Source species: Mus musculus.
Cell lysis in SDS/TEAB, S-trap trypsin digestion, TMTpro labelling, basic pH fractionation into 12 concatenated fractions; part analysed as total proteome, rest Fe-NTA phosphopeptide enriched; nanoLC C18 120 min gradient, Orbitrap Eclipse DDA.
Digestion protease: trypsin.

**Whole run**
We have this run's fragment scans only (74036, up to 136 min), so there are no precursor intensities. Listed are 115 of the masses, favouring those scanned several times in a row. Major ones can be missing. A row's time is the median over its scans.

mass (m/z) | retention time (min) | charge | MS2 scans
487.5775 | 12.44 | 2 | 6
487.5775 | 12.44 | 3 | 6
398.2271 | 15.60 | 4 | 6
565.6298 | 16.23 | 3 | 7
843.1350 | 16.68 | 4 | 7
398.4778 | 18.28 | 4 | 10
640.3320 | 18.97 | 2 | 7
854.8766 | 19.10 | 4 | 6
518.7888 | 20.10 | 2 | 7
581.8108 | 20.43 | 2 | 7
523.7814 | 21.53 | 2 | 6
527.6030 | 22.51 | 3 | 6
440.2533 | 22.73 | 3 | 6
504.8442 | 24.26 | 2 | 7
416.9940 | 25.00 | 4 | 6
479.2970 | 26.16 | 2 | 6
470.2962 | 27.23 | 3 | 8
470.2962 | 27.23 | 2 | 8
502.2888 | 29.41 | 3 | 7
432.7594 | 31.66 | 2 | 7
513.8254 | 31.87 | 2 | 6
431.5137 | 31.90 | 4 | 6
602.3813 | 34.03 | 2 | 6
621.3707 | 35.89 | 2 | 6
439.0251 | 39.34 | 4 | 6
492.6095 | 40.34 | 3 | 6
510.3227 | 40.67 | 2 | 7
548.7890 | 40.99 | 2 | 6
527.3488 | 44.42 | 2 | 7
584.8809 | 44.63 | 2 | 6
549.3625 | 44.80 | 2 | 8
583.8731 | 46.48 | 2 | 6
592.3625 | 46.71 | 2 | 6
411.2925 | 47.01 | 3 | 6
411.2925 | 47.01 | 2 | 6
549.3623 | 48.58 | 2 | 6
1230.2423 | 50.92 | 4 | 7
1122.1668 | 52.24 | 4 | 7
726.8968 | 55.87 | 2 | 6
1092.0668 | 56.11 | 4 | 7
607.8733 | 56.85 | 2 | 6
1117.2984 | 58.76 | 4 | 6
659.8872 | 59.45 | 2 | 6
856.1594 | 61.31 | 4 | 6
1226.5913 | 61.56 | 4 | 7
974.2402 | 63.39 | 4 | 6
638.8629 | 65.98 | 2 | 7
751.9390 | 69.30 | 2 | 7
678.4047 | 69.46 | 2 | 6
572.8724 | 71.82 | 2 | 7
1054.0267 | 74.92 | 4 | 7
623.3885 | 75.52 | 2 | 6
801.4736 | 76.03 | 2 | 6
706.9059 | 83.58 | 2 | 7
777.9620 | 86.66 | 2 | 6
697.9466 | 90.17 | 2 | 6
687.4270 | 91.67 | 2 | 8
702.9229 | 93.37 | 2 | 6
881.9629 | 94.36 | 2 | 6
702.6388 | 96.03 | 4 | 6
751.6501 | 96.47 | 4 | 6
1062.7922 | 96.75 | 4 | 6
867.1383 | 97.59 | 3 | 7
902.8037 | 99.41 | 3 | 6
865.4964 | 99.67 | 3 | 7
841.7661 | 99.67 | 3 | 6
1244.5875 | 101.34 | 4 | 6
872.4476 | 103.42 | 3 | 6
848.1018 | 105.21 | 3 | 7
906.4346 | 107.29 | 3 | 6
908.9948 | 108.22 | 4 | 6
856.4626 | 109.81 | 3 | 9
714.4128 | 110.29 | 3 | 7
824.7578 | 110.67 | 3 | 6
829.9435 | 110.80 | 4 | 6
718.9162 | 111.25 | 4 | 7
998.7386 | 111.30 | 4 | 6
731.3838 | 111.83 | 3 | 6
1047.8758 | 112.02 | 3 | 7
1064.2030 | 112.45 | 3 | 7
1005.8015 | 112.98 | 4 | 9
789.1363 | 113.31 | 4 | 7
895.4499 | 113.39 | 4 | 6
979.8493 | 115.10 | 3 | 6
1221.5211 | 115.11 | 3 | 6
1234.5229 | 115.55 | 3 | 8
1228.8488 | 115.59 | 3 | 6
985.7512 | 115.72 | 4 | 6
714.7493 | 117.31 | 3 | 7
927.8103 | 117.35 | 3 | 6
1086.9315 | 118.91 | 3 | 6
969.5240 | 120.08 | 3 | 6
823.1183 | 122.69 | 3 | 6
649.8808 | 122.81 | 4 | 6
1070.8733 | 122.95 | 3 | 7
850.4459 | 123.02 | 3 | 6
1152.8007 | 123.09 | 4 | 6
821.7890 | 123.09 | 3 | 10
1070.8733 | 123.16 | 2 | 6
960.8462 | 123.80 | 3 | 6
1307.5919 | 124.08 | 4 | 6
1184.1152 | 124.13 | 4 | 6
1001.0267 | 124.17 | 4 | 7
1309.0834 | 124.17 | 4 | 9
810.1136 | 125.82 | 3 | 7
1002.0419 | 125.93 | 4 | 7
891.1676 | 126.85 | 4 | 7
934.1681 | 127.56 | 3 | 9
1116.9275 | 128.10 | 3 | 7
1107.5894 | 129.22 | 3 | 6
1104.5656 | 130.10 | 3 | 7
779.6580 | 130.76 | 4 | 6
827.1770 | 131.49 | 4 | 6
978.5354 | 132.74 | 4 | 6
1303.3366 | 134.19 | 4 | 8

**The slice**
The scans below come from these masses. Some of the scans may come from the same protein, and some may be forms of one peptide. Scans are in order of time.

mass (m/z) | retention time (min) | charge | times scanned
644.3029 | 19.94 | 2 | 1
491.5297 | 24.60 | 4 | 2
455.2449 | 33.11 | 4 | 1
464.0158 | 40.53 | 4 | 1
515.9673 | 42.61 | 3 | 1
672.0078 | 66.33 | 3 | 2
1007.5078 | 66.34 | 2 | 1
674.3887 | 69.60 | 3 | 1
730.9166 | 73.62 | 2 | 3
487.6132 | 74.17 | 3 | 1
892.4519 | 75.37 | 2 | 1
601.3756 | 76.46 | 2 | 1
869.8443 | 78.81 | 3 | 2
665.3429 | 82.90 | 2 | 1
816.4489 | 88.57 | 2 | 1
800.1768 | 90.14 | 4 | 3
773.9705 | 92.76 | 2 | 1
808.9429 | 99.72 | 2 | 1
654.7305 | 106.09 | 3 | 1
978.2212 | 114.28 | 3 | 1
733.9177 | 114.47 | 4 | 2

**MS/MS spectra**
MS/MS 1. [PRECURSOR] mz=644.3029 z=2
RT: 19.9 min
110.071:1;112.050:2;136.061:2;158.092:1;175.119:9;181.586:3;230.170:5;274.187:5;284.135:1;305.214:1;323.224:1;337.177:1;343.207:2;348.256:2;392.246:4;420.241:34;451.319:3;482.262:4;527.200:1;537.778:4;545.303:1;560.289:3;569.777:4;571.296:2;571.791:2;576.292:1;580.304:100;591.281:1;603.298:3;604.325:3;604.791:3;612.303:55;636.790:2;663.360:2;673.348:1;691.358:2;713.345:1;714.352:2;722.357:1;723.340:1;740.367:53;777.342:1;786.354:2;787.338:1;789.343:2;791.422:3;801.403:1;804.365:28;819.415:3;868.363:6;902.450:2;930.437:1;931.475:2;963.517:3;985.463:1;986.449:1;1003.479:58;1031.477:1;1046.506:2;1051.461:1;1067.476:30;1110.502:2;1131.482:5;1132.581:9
Identified fragments: 158.092 y_1-NH3, 175.119 y_1, 305.214 intact tag, 392.246 a_1, 420.241 b_1, 604.325 b_3, 612.303 prec-CH4SO^2, 663.360 a_4, 673.348 b_4-H2O, 691.358 b_4, 791.422 a_5, 801.403 b_5-H2O, 804.365 y_7-CH4SO, 819.415 b_5, 868.363 y_7, 902.450 b_6-CH4SO
Best candidate: (tmtpro)-DPSSQM(ox)M(ox)R
ID confidence: probable, 90%

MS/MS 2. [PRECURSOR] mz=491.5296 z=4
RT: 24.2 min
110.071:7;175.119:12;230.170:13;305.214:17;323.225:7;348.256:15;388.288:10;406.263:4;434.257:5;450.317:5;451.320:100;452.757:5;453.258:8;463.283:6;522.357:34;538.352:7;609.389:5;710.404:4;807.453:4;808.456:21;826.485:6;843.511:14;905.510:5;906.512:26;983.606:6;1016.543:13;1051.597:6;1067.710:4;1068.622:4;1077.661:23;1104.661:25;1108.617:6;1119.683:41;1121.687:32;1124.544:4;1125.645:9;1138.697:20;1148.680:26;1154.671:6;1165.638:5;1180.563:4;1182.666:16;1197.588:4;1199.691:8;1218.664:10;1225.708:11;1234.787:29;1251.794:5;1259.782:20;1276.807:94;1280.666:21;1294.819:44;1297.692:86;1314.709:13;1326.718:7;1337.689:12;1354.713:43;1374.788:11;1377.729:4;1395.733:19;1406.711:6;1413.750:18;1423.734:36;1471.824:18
Identified fragments: 305.214 intact tag, 451.320 y_1, 522.357 y_2, 609.389 y_3, 826.485 b_4-NH3, 843.511 b_4, 1051.597 b_7-NH3, 1068.622 b_7, 1108.617 b_8-NH3, 1125.645 b_8, 1154.671 a_9, 1165.638 b_9-NH3, 1182.666 b_9, 1280.666 b_10-NH3, 1297.692 b_10, 1326.718 a_11, 1337.689 b_11-NH3, 1354.713 b_11, 1423.734 b_12-H2O
Best candidate: (tmtpro)-RRPEPAGGGN(deam)GSAK(tmtpro)
ID confidence: probable, 95%

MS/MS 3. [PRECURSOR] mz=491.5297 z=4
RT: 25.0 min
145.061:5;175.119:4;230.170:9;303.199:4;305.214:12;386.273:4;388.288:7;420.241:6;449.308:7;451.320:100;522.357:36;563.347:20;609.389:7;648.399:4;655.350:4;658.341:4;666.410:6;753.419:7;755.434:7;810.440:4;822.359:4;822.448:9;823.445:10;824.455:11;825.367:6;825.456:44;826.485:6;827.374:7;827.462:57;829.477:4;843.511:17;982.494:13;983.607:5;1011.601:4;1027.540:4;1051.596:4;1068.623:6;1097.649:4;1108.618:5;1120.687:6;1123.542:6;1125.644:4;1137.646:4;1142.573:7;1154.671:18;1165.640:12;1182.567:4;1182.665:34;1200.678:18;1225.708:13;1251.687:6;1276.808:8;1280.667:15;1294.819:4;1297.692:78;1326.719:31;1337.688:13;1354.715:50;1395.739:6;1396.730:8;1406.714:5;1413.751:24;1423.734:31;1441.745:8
Same precursor as scan 2. Recurring here: scan 2's b_7, b_8, b_9, b_10, b_11, y_1, y_2 and y_3.
Identified fragments: 145.061 internal-GS, 305.214 intact tag, 451.320 y_1, 522.357 y_2, 609.389 y_3, 648.399 y_4-H2O, 666.410 y_4, 826.485 b_4-NH3, 843.511 b_4, 983.607 a_6, 1011.601 b_6, 1051.596 b_7-NH3, 1068.623 b_7, 1097.649 a_8, 1108.618 b_8-NH3, 1125.644 b_8, 1154.671 a_9, 1165.640 b_9-NH3, 1182.665 b_9, 1280.667 b_10-NH3, 1297.692 b_10, 1326.719 a_11, 1337.688 b_11-NH3, 1354.715 b_11, 1413.751 a_12, 1423.734 b_12-H2O, 1441.745 b_12
Best candidate: (tmtpro)-RRPEPAGGGN(deam)GSAK(tmtpro)
ID confidence: confident, 98%

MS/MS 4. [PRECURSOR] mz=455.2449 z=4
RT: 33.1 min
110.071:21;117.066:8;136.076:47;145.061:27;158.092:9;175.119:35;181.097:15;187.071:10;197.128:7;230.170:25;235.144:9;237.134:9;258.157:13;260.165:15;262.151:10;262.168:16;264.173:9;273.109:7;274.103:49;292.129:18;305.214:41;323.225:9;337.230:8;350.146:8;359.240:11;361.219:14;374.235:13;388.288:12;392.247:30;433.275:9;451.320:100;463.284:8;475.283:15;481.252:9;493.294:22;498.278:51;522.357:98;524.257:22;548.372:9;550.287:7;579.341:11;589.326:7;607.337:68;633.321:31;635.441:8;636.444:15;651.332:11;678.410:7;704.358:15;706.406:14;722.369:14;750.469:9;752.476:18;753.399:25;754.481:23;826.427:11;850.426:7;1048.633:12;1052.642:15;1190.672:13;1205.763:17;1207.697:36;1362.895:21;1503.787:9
Identified fragments: 110.071 H immonium, 136.076 Y immonium, 158.092 y_1-NH3, 175.119 y_1, 262.151 y_2, 305.214 intact tag, 361.219 y_3, 392.247 b_1, 475.283 b_2-H2O, 481.252 y_4-NH3, 493.294 b_2, 498.278 y_4, 579.341 a_3, 589.326 b_3-H2O, 607.337 b_3, 633.321 y_5-H2O, 651.332 y_5, 678.410 a_4, 704.358 y_6-H2O, 706.406 b_4, 722.369 y_6, 850.426 y_7
Best candidate: (tmtpro)-STNVVYQAH(ox)HVSR
ID confidence: probable, 90%

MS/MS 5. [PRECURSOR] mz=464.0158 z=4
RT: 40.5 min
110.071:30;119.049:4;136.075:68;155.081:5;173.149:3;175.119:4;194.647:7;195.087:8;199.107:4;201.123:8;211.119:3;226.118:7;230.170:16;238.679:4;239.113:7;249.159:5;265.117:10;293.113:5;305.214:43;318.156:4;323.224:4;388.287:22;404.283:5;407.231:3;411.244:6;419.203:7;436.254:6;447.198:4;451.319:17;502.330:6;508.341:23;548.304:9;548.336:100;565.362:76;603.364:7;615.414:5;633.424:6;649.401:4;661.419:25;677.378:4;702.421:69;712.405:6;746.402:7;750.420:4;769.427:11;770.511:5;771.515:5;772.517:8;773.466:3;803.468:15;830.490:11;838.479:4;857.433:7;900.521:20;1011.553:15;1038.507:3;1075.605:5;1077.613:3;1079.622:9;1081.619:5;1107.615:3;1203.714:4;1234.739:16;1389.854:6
Identified fragments: 110.071 H immonium, 136.075 Y immonium, 195.087 internal-HG, 199.107 internal-PT, 211.119 internal-TH-CO, 239.113 internal-TH, 265.117 internal-YE-CO, 293.113 internal-YE, 305.214 intact tag, 451.319 y_1, 508.341 y_2, 548.336 b_2, 565.362 y_3, 633.424 a_3, 661.419 b_3, 702.421 y_4, 803.468 y_5, 900.521 y_6, 1011.553 y_7-H2O
Best candidate: K(tmtpro)DLYEPTHGGK(tmtpro)
ID confidence: probable, 85%
Competing matches: (tmtpro)-KDLYEPTHGGK(tmtpro) [unlikely, 15%]
Localization is not certain.

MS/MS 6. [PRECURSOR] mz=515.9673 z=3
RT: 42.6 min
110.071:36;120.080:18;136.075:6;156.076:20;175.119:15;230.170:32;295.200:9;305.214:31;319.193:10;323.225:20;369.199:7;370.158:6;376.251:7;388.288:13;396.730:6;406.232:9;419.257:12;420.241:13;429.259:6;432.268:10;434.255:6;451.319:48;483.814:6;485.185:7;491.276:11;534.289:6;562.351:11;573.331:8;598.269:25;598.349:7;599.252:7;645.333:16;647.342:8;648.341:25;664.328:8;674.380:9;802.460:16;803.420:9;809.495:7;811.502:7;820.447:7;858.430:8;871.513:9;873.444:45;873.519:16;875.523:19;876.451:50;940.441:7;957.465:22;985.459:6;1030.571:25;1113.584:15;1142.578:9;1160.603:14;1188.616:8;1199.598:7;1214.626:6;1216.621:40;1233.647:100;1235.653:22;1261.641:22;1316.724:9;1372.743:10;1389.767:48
Identified fragments: 120.080 F immonium, 305.214 intact tag, 451.319 y_1, 534.289 y_6-H2O^2, 562.351 y_2-NH3, 573.331 b_2-NH3, 674.380 b_3-NH3, 803.420 b_4-NH3, 820.447 b_4
Best candidate: (tmtpro)-RETEFQK(tmtpro)
ID confidence: probable, 90%

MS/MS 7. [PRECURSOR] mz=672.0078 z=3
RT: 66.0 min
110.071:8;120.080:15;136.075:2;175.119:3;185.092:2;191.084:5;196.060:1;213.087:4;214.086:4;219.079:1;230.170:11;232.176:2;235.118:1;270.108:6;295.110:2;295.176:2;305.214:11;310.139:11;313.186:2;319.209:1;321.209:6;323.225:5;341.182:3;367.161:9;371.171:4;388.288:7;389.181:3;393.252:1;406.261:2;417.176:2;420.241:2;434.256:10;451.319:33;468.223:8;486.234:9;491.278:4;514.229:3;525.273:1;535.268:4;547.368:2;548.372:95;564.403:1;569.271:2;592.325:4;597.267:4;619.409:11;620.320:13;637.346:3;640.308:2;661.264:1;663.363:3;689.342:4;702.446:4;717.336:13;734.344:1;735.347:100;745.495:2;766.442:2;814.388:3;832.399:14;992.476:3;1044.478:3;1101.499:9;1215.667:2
Identified fragments: 120.080 F immonium, 185.092 internal-DP-CO, 191.084 internal-M(ox)A-CO, 213.087 internal-DP, 219.079 internal-M(ox)A, 270.108 internal-PDG, 295.110 internal-FM(ox), 305.214 intact tag, 310.139 internal-DPP, 367.161 internal-PPDG, 406.261 a_1, 417.176 internal-PDGF, 434.256 b_1, 451.319 y_1, 491.278 b_2, 514.229 internal-PPDGF, 548.372 y_2, 592.325 a_3, 619.409 y_3, 620.320 b_3, 661.264 internal-PPDGFM(ox), 689.342 y_10-NH3^2, 702.446 y_4-CH4SO, 717.336 b_4-H2O, 735.347 b_4, 766.442 y_4, 814.388 b_5-H2O, 832.399 b_5, 1044.478 b_7, 1101.499 b_8, 1215.667 y_9-CH4SO
Best candidate: (tmtpro)-EGEDPPDGFM(ox)APK(tmtpro)
ID confidence: confident, 99%

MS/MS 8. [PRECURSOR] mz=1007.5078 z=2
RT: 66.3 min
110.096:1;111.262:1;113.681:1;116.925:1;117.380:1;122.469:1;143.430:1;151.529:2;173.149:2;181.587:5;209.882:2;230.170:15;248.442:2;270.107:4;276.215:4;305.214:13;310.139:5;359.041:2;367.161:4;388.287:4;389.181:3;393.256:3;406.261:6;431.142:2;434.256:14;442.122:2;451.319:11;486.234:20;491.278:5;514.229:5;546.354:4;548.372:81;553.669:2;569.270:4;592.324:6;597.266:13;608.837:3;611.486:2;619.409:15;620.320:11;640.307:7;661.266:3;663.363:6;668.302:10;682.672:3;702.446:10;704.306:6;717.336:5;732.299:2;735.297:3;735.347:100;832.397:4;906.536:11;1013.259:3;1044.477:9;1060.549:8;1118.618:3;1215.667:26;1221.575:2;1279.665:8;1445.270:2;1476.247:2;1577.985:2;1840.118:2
The same neutral mass as scan 7, in a different charge state and at about the same time. Shared peaks include scan 7's b_2, b_3, b_4, b_5, b_7, y_1, y_2 and y_3.
Identified fragments: 270.107 internal-PDG, 305.214 intact tag, 310.139 internal-DPP, 367.161 internal-PPDG, 406.261 a_1, 434.256 b_1, 451.319 y_1, 491.278 b_2, 514.229 internal-PPDGF, 548.372 y_2, 592.324 a_3, 619.409 y_3, 620.320 b_3, 661.266 internal-PPDGFM(ox), 702.446 y_4-CH4SO, 717.336 b_4-H2O, 735.347 b_4, 832.397 b_5, 906.536 y_6-CH4SO, 1044.477 b_7, 1118.618 y_8-CH4SO, 1215.667 y_9-CH4SO, 1279.665 y_9
Best candidate: (tmtpro)-EGEDPPDGFM(ox)APK(tmtpro)
ID confidence: confident, 99%

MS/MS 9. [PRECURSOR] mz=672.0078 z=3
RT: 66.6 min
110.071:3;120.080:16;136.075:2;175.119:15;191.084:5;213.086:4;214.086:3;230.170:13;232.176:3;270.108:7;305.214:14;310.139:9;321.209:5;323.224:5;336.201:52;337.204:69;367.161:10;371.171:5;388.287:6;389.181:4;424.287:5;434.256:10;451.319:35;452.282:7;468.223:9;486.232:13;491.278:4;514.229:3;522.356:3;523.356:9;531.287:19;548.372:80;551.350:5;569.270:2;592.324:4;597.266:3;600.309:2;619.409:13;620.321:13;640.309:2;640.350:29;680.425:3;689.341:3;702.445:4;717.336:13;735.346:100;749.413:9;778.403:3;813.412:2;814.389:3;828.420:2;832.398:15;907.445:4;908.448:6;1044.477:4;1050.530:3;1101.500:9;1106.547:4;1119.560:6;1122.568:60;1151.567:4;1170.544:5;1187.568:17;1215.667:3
The same precursor as scan 7. Shared peaks include scan 7's b_3, b_4, b_5, b_7, b_8, y_1, y_2 and y_3.
Identified fragments: 120.080 F immonium, 213.086 internal-DP, 270.108 internal-PDG, 305.214 intact tag, 310.139 internal-DPP, 367.161 internal-PPDG, 434.256 b_1, 451.319 y_1, 491.278 b_2, 514.229 internal-PPDGF, 548.372 y_2, 592.324 a_3, 619.409 y_3, 620.321 b_3, 689.341 y_10-NH3^2, 702.445 y_4-CH4SO, 717.336 b_4-H2O, 735.346 b_4, 749.413 y_4-NH3, 814.389 b_5-H2O, 832.398 b_5, 1044.477 b_7, 1101.500 b_8, 1215.667 y_9-CH4SO
Best candidate: (tmtpro)-EGEDPPDGFM(ox)APK(tmtpro)
ID confidence: confident, 99%

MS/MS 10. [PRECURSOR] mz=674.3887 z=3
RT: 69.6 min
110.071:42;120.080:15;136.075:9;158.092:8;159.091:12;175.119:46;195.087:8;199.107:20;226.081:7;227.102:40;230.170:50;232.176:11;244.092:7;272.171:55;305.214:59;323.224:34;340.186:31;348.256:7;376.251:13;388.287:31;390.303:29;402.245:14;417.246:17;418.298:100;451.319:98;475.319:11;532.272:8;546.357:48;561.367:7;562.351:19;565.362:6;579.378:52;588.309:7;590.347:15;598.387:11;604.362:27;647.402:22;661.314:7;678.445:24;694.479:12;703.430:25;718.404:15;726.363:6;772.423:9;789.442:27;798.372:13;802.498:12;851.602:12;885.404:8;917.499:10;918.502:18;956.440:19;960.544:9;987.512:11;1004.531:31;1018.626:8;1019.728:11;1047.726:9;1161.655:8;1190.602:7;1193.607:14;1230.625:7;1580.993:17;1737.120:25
Identified fragments: 305.214 intact tag, 340.186 internal-PEL, 390.303 a_1, 418.298 b_1, 451.319 y_1, 546.357 b_2, 561.367 y_2-H2O, 562.351 y_2-NH3, 579.378 y_2, 647.402 a_3, 678.445 y_3, 789.442 b_4, 917.499 b_5, 987.512 b_6-NH3, 1004.531 b_6, 1230.625 b_8
Best candidate: (tmtpro)-LQENQSPELVQK(tmtpro)
ID confidence: confident, 99%
Looks chimeric with: (tmtpro)-LGEVVNTHGPVEPDK(tmtpro)DNIR, charge 4, m/z 675.13; its peaks: 175.119 y_1, 402.245 y_3, 475.319 b_2, 604.362 b_3, 703.430 b_4, 802.498 b_5, 1161.655 y_7

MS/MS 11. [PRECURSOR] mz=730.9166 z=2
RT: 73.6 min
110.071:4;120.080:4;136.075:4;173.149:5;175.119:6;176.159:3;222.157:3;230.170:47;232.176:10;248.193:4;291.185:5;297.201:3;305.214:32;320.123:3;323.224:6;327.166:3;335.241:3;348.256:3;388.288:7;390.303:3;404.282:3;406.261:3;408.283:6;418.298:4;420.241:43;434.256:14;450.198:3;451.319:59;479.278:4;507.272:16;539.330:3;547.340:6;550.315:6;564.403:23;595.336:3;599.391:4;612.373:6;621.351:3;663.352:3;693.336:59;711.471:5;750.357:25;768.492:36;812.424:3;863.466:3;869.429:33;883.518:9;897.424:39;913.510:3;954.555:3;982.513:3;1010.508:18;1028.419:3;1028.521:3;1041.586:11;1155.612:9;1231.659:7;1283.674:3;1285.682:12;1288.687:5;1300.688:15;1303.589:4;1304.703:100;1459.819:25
Identified fragments: 120.080 F immonium, 305.214 intact tag, 320.123 internal-DGF, 420.241 b_1, 451.319 y_1, 479.278 a_2, 507.272 b_2, 550.315 a_3, 564.403 y_2, 693.336 b_4, 711.471 y_3, 750.357 b_5, 768.492 y_4, 869.429 a_6, 883.518 y_5, 897.424 b_6, 954.555 y_6, 982.513 a_7, 1010.508 b_7, 1041.586 y_7
Best candidate: (tmtpro)-DSADGFLK(tmtpro)
ID confidence: confident, 99%

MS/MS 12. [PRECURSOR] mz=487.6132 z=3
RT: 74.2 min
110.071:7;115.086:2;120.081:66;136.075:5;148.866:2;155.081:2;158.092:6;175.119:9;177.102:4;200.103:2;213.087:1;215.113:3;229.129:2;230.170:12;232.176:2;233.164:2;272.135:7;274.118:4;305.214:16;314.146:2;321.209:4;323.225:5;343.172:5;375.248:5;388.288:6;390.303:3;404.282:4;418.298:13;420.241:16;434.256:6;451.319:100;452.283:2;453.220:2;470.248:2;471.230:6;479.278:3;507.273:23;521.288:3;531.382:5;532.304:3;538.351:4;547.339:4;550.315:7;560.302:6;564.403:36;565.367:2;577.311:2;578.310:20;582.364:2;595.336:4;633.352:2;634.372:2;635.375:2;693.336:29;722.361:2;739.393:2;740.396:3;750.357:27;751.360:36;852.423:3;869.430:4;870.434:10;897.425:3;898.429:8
The same neutral mass as scan 11, in a different charge state. Shared peaks include scan 11's b_1, b_2, b_4, b_5, b_6, y_1 and y_2.
Identified fragments: 120.081 F immonium, 305.214 intact tag, 420.241 b_1, 451.319 y_1, 479.278 a_2, 507.273 b_2, 550.315 a_3, 560.302 b_3-H2O, 564.403 y_2, 578.310 b_3, 693.336 b_4, 722.361 a_5, 750.357 b_5, 869.430 a_6, 897.425 b_6
Best candidate: (tmtpro)-DSADGFLK(tmtpro)
ID confidence: confident, 99%

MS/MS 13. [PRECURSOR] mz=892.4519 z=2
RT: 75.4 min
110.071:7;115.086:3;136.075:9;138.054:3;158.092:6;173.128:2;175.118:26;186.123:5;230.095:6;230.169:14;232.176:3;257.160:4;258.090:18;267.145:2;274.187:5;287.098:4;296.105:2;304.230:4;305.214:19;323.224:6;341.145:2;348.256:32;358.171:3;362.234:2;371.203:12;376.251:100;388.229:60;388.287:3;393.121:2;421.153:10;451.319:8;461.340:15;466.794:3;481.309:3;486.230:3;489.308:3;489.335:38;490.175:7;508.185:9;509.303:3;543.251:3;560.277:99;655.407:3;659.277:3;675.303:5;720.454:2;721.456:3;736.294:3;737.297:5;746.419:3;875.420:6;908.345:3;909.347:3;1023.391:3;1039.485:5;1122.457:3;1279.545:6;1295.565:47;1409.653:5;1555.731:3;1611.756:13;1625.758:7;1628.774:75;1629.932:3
Identified fragments: 136.075 Y immonium, 158.092 y_1-NH3, 175.118 y_1, 230.095 internal-PC(cam)-CO, 257.160 y_2-NH3, 258.090 internal-PC(cam), 274.187 y_2, 287.098 internal-GDN, 305.214 intact tag, 348.256 a_1, 371.203 y_3-NH3, 376.251 b_1, 388.229 y_3, 421.153 internal-PC(cam)Y, 461.340 a_2, 486.230 y_4-NH3, 489.335 b_2, 508.185 internal-PC(cam)YS, 543.251 y_5-NH3, 560.277 y_5, 675.303 y_6, 736.294 internal-PC(cam)YSLD, 746.419 b_4, 875.420 y_8, 1295.565 y_11
Best candidate: (tmtpro)-AIPC(cam)YSLDGDNVR
ID confidence: confident, 99%

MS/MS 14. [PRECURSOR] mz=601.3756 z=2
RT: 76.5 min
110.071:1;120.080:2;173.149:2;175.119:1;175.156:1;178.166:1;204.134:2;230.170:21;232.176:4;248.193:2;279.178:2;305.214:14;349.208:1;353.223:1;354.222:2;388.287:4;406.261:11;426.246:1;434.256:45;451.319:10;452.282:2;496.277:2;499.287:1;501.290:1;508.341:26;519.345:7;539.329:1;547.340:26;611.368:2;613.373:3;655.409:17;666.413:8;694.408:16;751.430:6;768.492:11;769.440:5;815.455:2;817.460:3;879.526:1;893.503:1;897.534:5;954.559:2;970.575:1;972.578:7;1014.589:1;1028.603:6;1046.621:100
Identified fragments: no assignments
Best candidate: unassigned

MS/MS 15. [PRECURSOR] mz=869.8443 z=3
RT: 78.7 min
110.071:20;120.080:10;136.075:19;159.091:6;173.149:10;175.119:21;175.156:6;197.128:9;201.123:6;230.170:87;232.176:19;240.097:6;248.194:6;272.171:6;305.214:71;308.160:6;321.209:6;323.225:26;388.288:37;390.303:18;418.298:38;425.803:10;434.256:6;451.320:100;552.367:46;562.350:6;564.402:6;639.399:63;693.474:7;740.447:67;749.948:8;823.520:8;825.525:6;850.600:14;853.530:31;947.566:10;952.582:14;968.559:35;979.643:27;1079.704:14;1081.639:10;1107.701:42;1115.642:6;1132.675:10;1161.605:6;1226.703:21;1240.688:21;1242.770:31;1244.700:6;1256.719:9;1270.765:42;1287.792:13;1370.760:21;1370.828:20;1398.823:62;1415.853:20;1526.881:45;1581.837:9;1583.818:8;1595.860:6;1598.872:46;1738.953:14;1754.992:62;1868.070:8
Identified fragments: 136.075 Y immonium, 305.214 intact tag, 390.303 a_1, 418.298 b_1, 425.803 b_2^2, 451.320 y_1, 552.367 y_2, 562.350 internal-K(tmtpro)E, 639.399 y_3, 740.447 y_4, 850.600 b_2, 853.530 y_5, 968.559 y_6, 979.643 b_3, 1079.704 a_4, 1081.639 y_7, 1107.701 b_4, 1242.770 a_5, 1270.765 b_5, 1370.828 a_6, 1398.823 b_6, 1526.881 b_7, 1754.992 b_9, 1868.070 b_10
Best candidate: (tmtpro)-LK(tmtpro)EQYQQLDITSTK(tmtpro)
ID confidence: confident, 99%

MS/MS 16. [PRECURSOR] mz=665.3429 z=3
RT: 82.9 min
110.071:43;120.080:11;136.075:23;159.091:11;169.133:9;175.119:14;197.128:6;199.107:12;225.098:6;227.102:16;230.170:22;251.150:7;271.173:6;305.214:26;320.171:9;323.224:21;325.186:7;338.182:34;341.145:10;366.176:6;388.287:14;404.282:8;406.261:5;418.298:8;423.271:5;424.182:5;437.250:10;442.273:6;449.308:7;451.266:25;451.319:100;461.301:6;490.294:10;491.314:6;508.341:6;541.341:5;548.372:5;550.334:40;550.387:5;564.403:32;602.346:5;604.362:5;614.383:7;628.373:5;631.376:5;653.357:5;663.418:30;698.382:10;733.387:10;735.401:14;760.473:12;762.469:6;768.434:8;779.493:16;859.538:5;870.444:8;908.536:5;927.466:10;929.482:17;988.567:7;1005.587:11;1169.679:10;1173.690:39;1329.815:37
Identified fragments: 110.071 H immonium, 136.075 Y immonium, 175.119 y_1, 271.173 y_2-NH3, 305.214 intact tag, 490.294 b_2, 631.376 y_5, 653.357 b_3, 768.434 y_6
Best candidate: (tmtpro)-NAYEESLDHLETLR
ID confidence: probable, 90%

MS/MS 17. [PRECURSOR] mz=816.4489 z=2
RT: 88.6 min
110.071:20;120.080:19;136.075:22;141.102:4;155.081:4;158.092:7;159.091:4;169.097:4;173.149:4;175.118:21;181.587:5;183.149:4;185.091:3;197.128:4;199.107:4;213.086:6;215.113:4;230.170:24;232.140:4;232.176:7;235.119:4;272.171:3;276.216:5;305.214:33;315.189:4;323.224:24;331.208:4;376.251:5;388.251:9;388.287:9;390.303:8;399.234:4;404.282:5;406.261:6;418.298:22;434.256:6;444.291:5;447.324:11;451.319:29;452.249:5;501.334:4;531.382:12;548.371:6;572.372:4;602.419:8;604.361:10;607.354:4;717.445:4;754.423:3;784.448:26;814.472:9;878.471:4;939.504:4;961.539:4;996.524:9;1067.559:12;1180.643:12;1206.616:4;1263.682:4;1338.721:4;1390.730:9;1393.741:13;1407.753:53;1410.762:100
Identified fragments: 120.080 F immonium, 136.075 Y immonium, 158.092 y_1-NH3, 175.118 y_1, 215.113 y_2-NH3, 232.140 y_2, 305.214 intact tag, 331.208 y_3, 444.291 y_4, 452.249 b_1, 501.334 b_2-CH4SO, 572.372 b_3-CH4SO, 607.354 y_5, 754.423 y_6, 784.448 prec-CH4SO^2, 814.472 b_6-CH4SO, 878.471 b_6, 939.504 y_8, 961.539 b_7-CH4SO, 996.524 y_9, 1067.559 y_10, 1180.643 y_11
Best candidate: (tmtpro)-M(ox)IAGANFYIVGR
ID confidence: confident, 99%

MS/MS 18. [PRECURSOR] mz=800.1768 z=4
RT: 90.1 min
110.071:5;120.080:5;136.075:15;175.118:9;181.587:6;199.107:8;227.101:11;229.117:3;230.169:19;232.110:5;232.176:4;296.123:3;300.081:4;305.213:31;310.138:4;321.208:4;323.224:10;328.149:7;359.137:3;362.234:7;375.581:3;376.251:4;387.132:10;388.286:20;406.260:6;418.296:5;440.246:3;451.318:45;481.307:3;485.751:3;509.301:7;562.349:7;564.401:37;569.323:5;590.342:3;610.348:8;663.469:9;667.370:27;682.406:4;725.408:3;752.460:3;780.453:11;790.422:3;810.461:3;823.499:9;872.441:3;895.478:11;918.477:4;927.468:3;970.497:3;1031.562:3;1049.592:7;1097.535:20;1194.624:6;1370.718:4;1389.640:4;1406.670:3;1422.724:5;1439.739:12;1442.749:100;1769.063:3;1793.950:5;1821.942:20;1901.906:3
Identified fragments: 120.080 F immonium, 136.075 Y immonium, 305.213 intact tag, 310.138 internal-PET-H2O, 328.149 internal-PET, 362.234 b_1, 387.132 internal-PEC(cam), 451.318 y_1, 481.307 a_2, 509.301 b_2, 564.401 y_2, 610.348 b_3, 663.469 y_3, 667.370 b_4, 725.408 internal-YEK(tmtpro), 752.460 a_5, 780.453 b_5, 823.499 y_4, 895.478 b_6, 1049.592 y_6, 1097.535 b_8, 1389.640 b_10, 1793.950 a_11, 1821.942 b_11
Best candidate: (tmtpro)-GFTGIDSDYEK(tmtpro)PETPEC(cam)VLK(tmtpro)
ID confidence: confident, 99%
Looks chimeric with: (tmtpro)-TYIQC(cam)IAAISR, charge 2, m/z 800.45; its peaks: 175.118 y_1, 569.323 b_2, 682.406 b_3, 790.422 y_7, 810.461 b_4, 918.477 y_8, 970.497 b_5, 1031.562 y_9, 1194.624 y_10

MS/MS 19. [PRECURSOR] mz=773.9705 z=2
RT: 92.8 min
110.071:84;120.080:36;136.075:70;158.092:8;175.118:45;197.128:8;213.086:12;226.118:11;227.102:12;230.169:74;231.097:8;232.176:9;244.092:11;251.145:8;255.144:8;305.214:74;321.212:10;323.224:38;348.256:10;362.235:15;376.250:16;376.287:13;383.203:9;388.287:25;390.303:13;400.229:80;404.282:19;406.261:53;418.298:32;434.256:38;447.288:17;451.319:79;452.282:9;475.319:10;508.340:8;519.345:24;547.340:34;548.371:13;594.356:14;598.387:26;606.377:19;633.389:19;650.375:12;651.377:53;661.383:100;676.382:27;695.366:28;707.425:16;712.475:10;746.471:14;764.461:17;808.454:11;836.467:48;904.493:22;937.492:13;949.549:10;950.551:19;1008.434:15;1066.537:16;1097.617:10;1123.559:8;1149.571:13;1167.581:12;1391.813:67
Identified fragments: 120.080 F immonium, 305.214 intact tag, 406.261 b_1, 451.319 y_1, 519.345 b_2, 598.387 y_2, 606.377 b_3, 707.425 b_4, 836.467 b_5, 949.549 b_6
Best candidate: (tmtpro)-TLSTELFK(tmtpro)
ID confidence: confident, 99%

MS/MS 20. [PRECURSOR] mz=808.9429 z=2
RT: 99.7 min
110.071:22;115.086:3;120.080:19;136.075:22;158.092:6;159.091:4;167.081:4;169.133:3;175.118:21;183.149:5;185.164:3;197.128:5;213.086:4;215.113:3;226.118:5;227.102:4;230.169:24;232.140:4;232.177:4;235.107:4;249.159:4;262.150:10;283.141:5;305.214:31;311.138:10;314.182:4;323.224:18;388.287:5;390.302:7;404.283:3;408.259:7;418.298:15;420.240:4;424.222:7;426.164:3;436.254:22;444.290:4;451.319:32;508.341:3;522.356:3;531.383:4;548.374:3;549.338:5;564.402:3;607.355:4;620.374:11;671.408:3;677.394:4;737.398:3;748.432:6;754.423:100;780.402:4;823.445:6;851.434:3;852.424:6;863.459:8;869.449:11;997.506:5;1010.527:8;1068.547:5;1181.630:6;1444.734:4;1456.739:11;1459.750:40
Against scan 17, the neutral mass is about 15.01 Da lighter. Shared peaks include that scan's y_1, y_2, y_4, y_5 and y_6. Shifted by that mass: that scan's b_6 to 863.459.
Identified fragments: 120.080 F immonium, 136.075 Y immonium, 158.092 y_1-NH3, 175.118 y_1, 215.113 y_2-NH3, 232.140 y_2, 283.141 internal-FY-CO, 305.214 intact tag, 311.138 internal-FY, 314.182 y_3-NH3, 408.259 a_1, 424.222 internal-FYI, 426.164 internal-N(deam)FY, 436.254 b_1, 444.290 y_4, 549.338 b_2, 607.355 y_5, 620.374 b_3, 677.394 b_4, 737.398 y_6-NH3, 748.432 b_5, 754.423 y_6, 852.424 y_7-NH3, 863.459 b_6, 869.449 y_7, 997.506 y_9, 1010.527 b_7, 1068.547 y_10, 1181.630 y_11
Best candidate: (tmtpro)-MIAGAN(deam)FYIVGR
ID confidence: confident, 99%

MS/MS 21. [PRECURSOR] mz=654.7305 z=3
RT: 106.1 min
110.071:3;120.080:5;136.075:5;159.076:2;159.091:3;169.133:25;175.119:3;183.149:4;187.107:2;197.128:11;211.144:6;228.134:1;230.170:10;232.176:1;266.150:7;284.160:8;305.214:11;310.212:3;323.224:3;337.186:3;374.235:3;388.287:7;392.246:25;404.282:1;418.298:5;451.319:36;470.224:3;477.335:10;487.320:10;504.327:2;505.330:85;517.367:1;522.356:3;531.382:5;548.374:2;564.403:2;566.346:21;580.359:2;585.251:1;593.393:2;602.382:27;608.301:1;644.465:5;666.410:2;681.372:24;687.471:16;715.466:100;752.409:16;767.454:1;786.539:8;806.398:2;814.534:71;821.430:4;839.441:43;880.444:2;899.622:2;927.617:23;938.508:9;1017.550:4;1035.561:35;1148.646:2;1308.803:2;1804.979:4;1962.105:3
Identified fragments: 159.076 internal-SA, 169.133 internal-PV-CO, 183.149 internal-IP-CO, 187.107 internal-VS, 197.128 internal-PV, 211.144 internal-IP, 266.150 internal-PVS-H2O, 284.160 internal-PVS, 305.214 intact tag, 310.212 internal-PIV, 392.246 b_1, 451.319 y_1, 470.224 internal-PVSAD, 477.335 a_2, 487.320 b_2-H2O, 505.330 b_2, 566.346 y_2, 585.251 internal-PVSADD, 602.382 b_3, 681.372 y_3, 687.471 a_4, 715.466 b_4, 752.409 y_4, 786.539 a_5, 814.534 b_5, 821.430 y_5-H2O, 839.441 y_5, 899.622 a_6, 927.617 b_6, 938.508 y_6, 1017.550 y_7-H2O, 1035.561 y_7, 1148.646 y_8
Best candidate: (tmtpro)-SIPIVLPVSADDK(tmtpro)
ID confidence: confident, 99%

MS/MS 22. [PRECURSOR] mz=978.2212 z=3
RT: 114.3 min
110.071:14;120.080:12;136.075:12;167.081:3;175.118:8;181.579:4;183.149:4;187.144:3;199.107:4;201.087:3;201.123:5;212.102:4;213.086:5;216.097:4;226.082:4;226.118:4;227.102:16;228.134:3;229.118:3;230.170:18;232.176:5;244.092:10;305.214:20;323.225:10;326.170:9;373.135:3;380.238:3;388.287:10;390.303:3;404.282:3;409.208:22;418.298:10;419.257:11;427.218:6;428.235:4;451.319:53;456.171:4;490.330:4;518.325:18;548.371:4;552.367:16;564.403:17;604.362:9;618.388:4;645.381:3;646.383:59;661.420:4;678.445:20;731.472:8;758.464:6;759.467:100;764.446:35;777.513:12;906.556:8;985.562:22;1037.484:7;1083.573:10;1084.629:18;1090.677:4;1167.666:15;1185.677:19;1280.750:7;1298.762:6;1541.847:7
Identified fragments: 199.107 internal-PE-CO, 201.087 internal-AE, 201.123 internal-VT, 216.097 internal-NE-CO, 226.082 internal-NE-H2O, 227.102 internal-PE, 228.134 internal-VQ, 229.118 internal-EV, 244.092 internal-NE, 305.214 intact tag, 326.170 internal-PEV, 373.135 internal-NEE, 419.257 b_1, 427.218 internal-PEVT, 451.319 y_1, 490.330 a_2, 518.325 b_2, 564.403 y_2, 618.388 a_3, 646.383 b_3, 661.420 y_3-NH3, 678.445 y_3, 731.472 a_4, 759.467 b_4, 777.513 y_4, 906.556 y_5, 985.562 b_6, 1084.629 b_7, 1090.677 y_7, 1167.666 b_8-H2O, 1185.677 b_8, 1280.750 b_9-H2O, 1298.762 b_9, 1541.847 b_11
Best candidate: (tmtpro)-NVQLPEVTINEETALAEVNLK(tmtpro)
ID confidence: confident, 99%

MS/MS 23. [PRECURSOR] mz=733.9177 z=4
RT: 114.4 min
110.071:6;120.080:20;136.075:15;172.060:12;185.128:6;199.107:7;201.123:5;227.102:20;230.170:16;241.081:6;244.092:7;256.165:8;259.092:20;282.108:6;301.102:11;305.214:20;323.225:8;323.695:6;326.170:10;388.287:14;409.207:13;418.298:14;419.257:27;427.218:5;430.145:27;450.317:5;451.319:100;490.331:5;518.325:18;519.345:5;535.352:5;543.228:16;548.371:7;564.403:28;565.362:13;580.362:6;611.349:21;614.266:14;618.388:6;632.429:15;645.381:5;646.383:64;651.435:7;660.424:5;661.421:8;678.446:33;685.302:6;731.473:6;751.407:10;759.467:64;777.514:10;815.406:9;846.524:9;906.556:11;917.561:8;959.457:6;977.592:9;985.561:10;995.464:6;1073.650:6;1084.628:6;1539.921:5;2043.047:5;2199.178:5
The same neutral mass as scan 22, in a different charge state and at about the same time. The peaks in common include that scan's b_4, b_6, b_7, y_1, y_2, y_3, y_4 and y_5.
Identified fragments: 185.128 internal-AL, 199.107 internal-PE-CO, 201.123 internal-VT, 227.102 internal-PE, 241.081 internal-EE-H2O, 244.092 internal-NE, 256.165 internal-ALA, 259.092 internal-EE, 305.214 intact tag, 326.170 internal-PEV, 419.257 b_1, 427.218 internal-PEVT, 451.319 y_1, 490.331 a_2, 518.325 b_2, 564.403 y_2, 618.388 a_3, 646.383 b_3, 661.421 y_3-NH3, 678.446 y_3, 731.473 a_4, 759.467 b_4, 777.514 y_4, 906.556 y_5, 977.592 y_6, 985.561 b_6, 1073.650 y_7-NH3, 1084.628 b_7
Best candidate: (tmtpro)-NVQLPEVTINEETALAEVNLK(tmtpro)
ID confidence: confident, 99%

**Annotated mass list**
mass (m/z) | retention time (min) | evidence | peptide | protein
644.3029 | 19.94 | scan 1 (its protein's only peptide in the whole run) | (tmtpro)-DPSSQM(ox)M(ox)R | Ddx54 (rests on one peptide)
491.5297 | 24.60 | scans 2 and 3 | (tmtpro)-RRPEPAGGGN(deam)GSAK(tmtpro) | RIKEN cDNA 1110065P20 gene (V9GXF1)
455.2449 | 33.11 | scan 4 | (tmtpro)-STNVVYQAH(ox)HVSR | Papss2
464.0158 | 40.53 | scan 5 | K(tmtpro)DLYEPTHGGK(tmtpro) (site uncertain) | Papss2
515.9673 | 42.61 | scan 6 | (tmtpro)-RETEFQK(tmtpro) | Myh8
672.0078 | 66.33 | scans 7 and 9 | (tmtpro)-EGEDPPDGFM(ox)APK(tmtpro) | Papss2
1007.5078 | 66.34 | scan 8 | (tmtpro)-EGEDPPDGFM(ox)APK(tmtpro) | Papss2
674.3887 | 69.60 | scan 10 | (tmtpro)-LQENQSPELVQK(tmtpro) | Os9
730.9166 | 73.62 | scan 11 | (tmtpro)-DSADGFLK(tmtpro) | TF of Bos taurus, a contaminant
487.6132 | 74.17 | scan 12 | (tmtpro)-DSADGFLK(tmtpro) | TF of Bos taurus, a contaminant
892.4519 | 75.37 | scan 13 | (tmtpro)-AIPC(cam)YSLDGDNVR | Papss2
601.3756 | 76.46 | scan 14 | no label | -
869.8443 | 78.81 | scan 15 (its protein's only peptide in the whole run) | (tmtpro)-LK(tmtpro)EQYQQLDITSTK(tmtpro) | Ccdc88a (rests on one peptide)
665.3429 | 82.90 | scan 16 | (tmtpro)-NAYEESLDHLETLR | Myh8
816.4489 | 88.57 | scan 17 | (tmtpro)-M(ox)IAGANFYIVGR | Papss2
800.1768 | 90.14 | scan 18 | (tmtpro)-GFTGIDSDYEK(tmtpro)PETPEC(cam)VLK(tmtpro) | Papss2
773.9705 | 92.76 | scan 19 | (tmtpro)-TLSTELFK(tmtpro) | Myh8
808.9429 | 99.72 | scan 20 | (tmtpro)-MIAGAN(deam)FYIVGR | Papss2
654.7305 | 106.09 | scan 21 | (tmtpro)-SIPIVLPVSADDK(tmtpro) | Papss2
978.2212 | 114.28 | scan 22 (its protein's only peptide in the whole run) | (tmtpro)-NVQLPEVTINEETALAEVNLK(tmtpro) | Exosc8 (rests on one peptide)
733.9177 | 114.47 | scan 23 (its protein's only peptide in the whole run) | (tmtpro)-NVQLPEVTINEETALAEVNLK(tmtpro) | Exosc8 (rests on one peptide)

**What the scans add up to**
- Scans 4, 5, 7, 8, 9, 13, 17, 18, 20 and 21: 7 peptides of Bifunctional 3'-phosphoadenosine 5'-phosphosulfate synthase 2 (Papss2, O88428). These scans cover residues 16-28, 71-83, 175-194, 301-313, 507-518, 530-540 and 593-605 of its 621 residues.
- Scans 6, 16 and 19: 3 peptides of Myosin-8 (Myh8, P13542). These scans cover residues 1170-1176, 1479-1486 and 1489-1502 of its 1937 residues.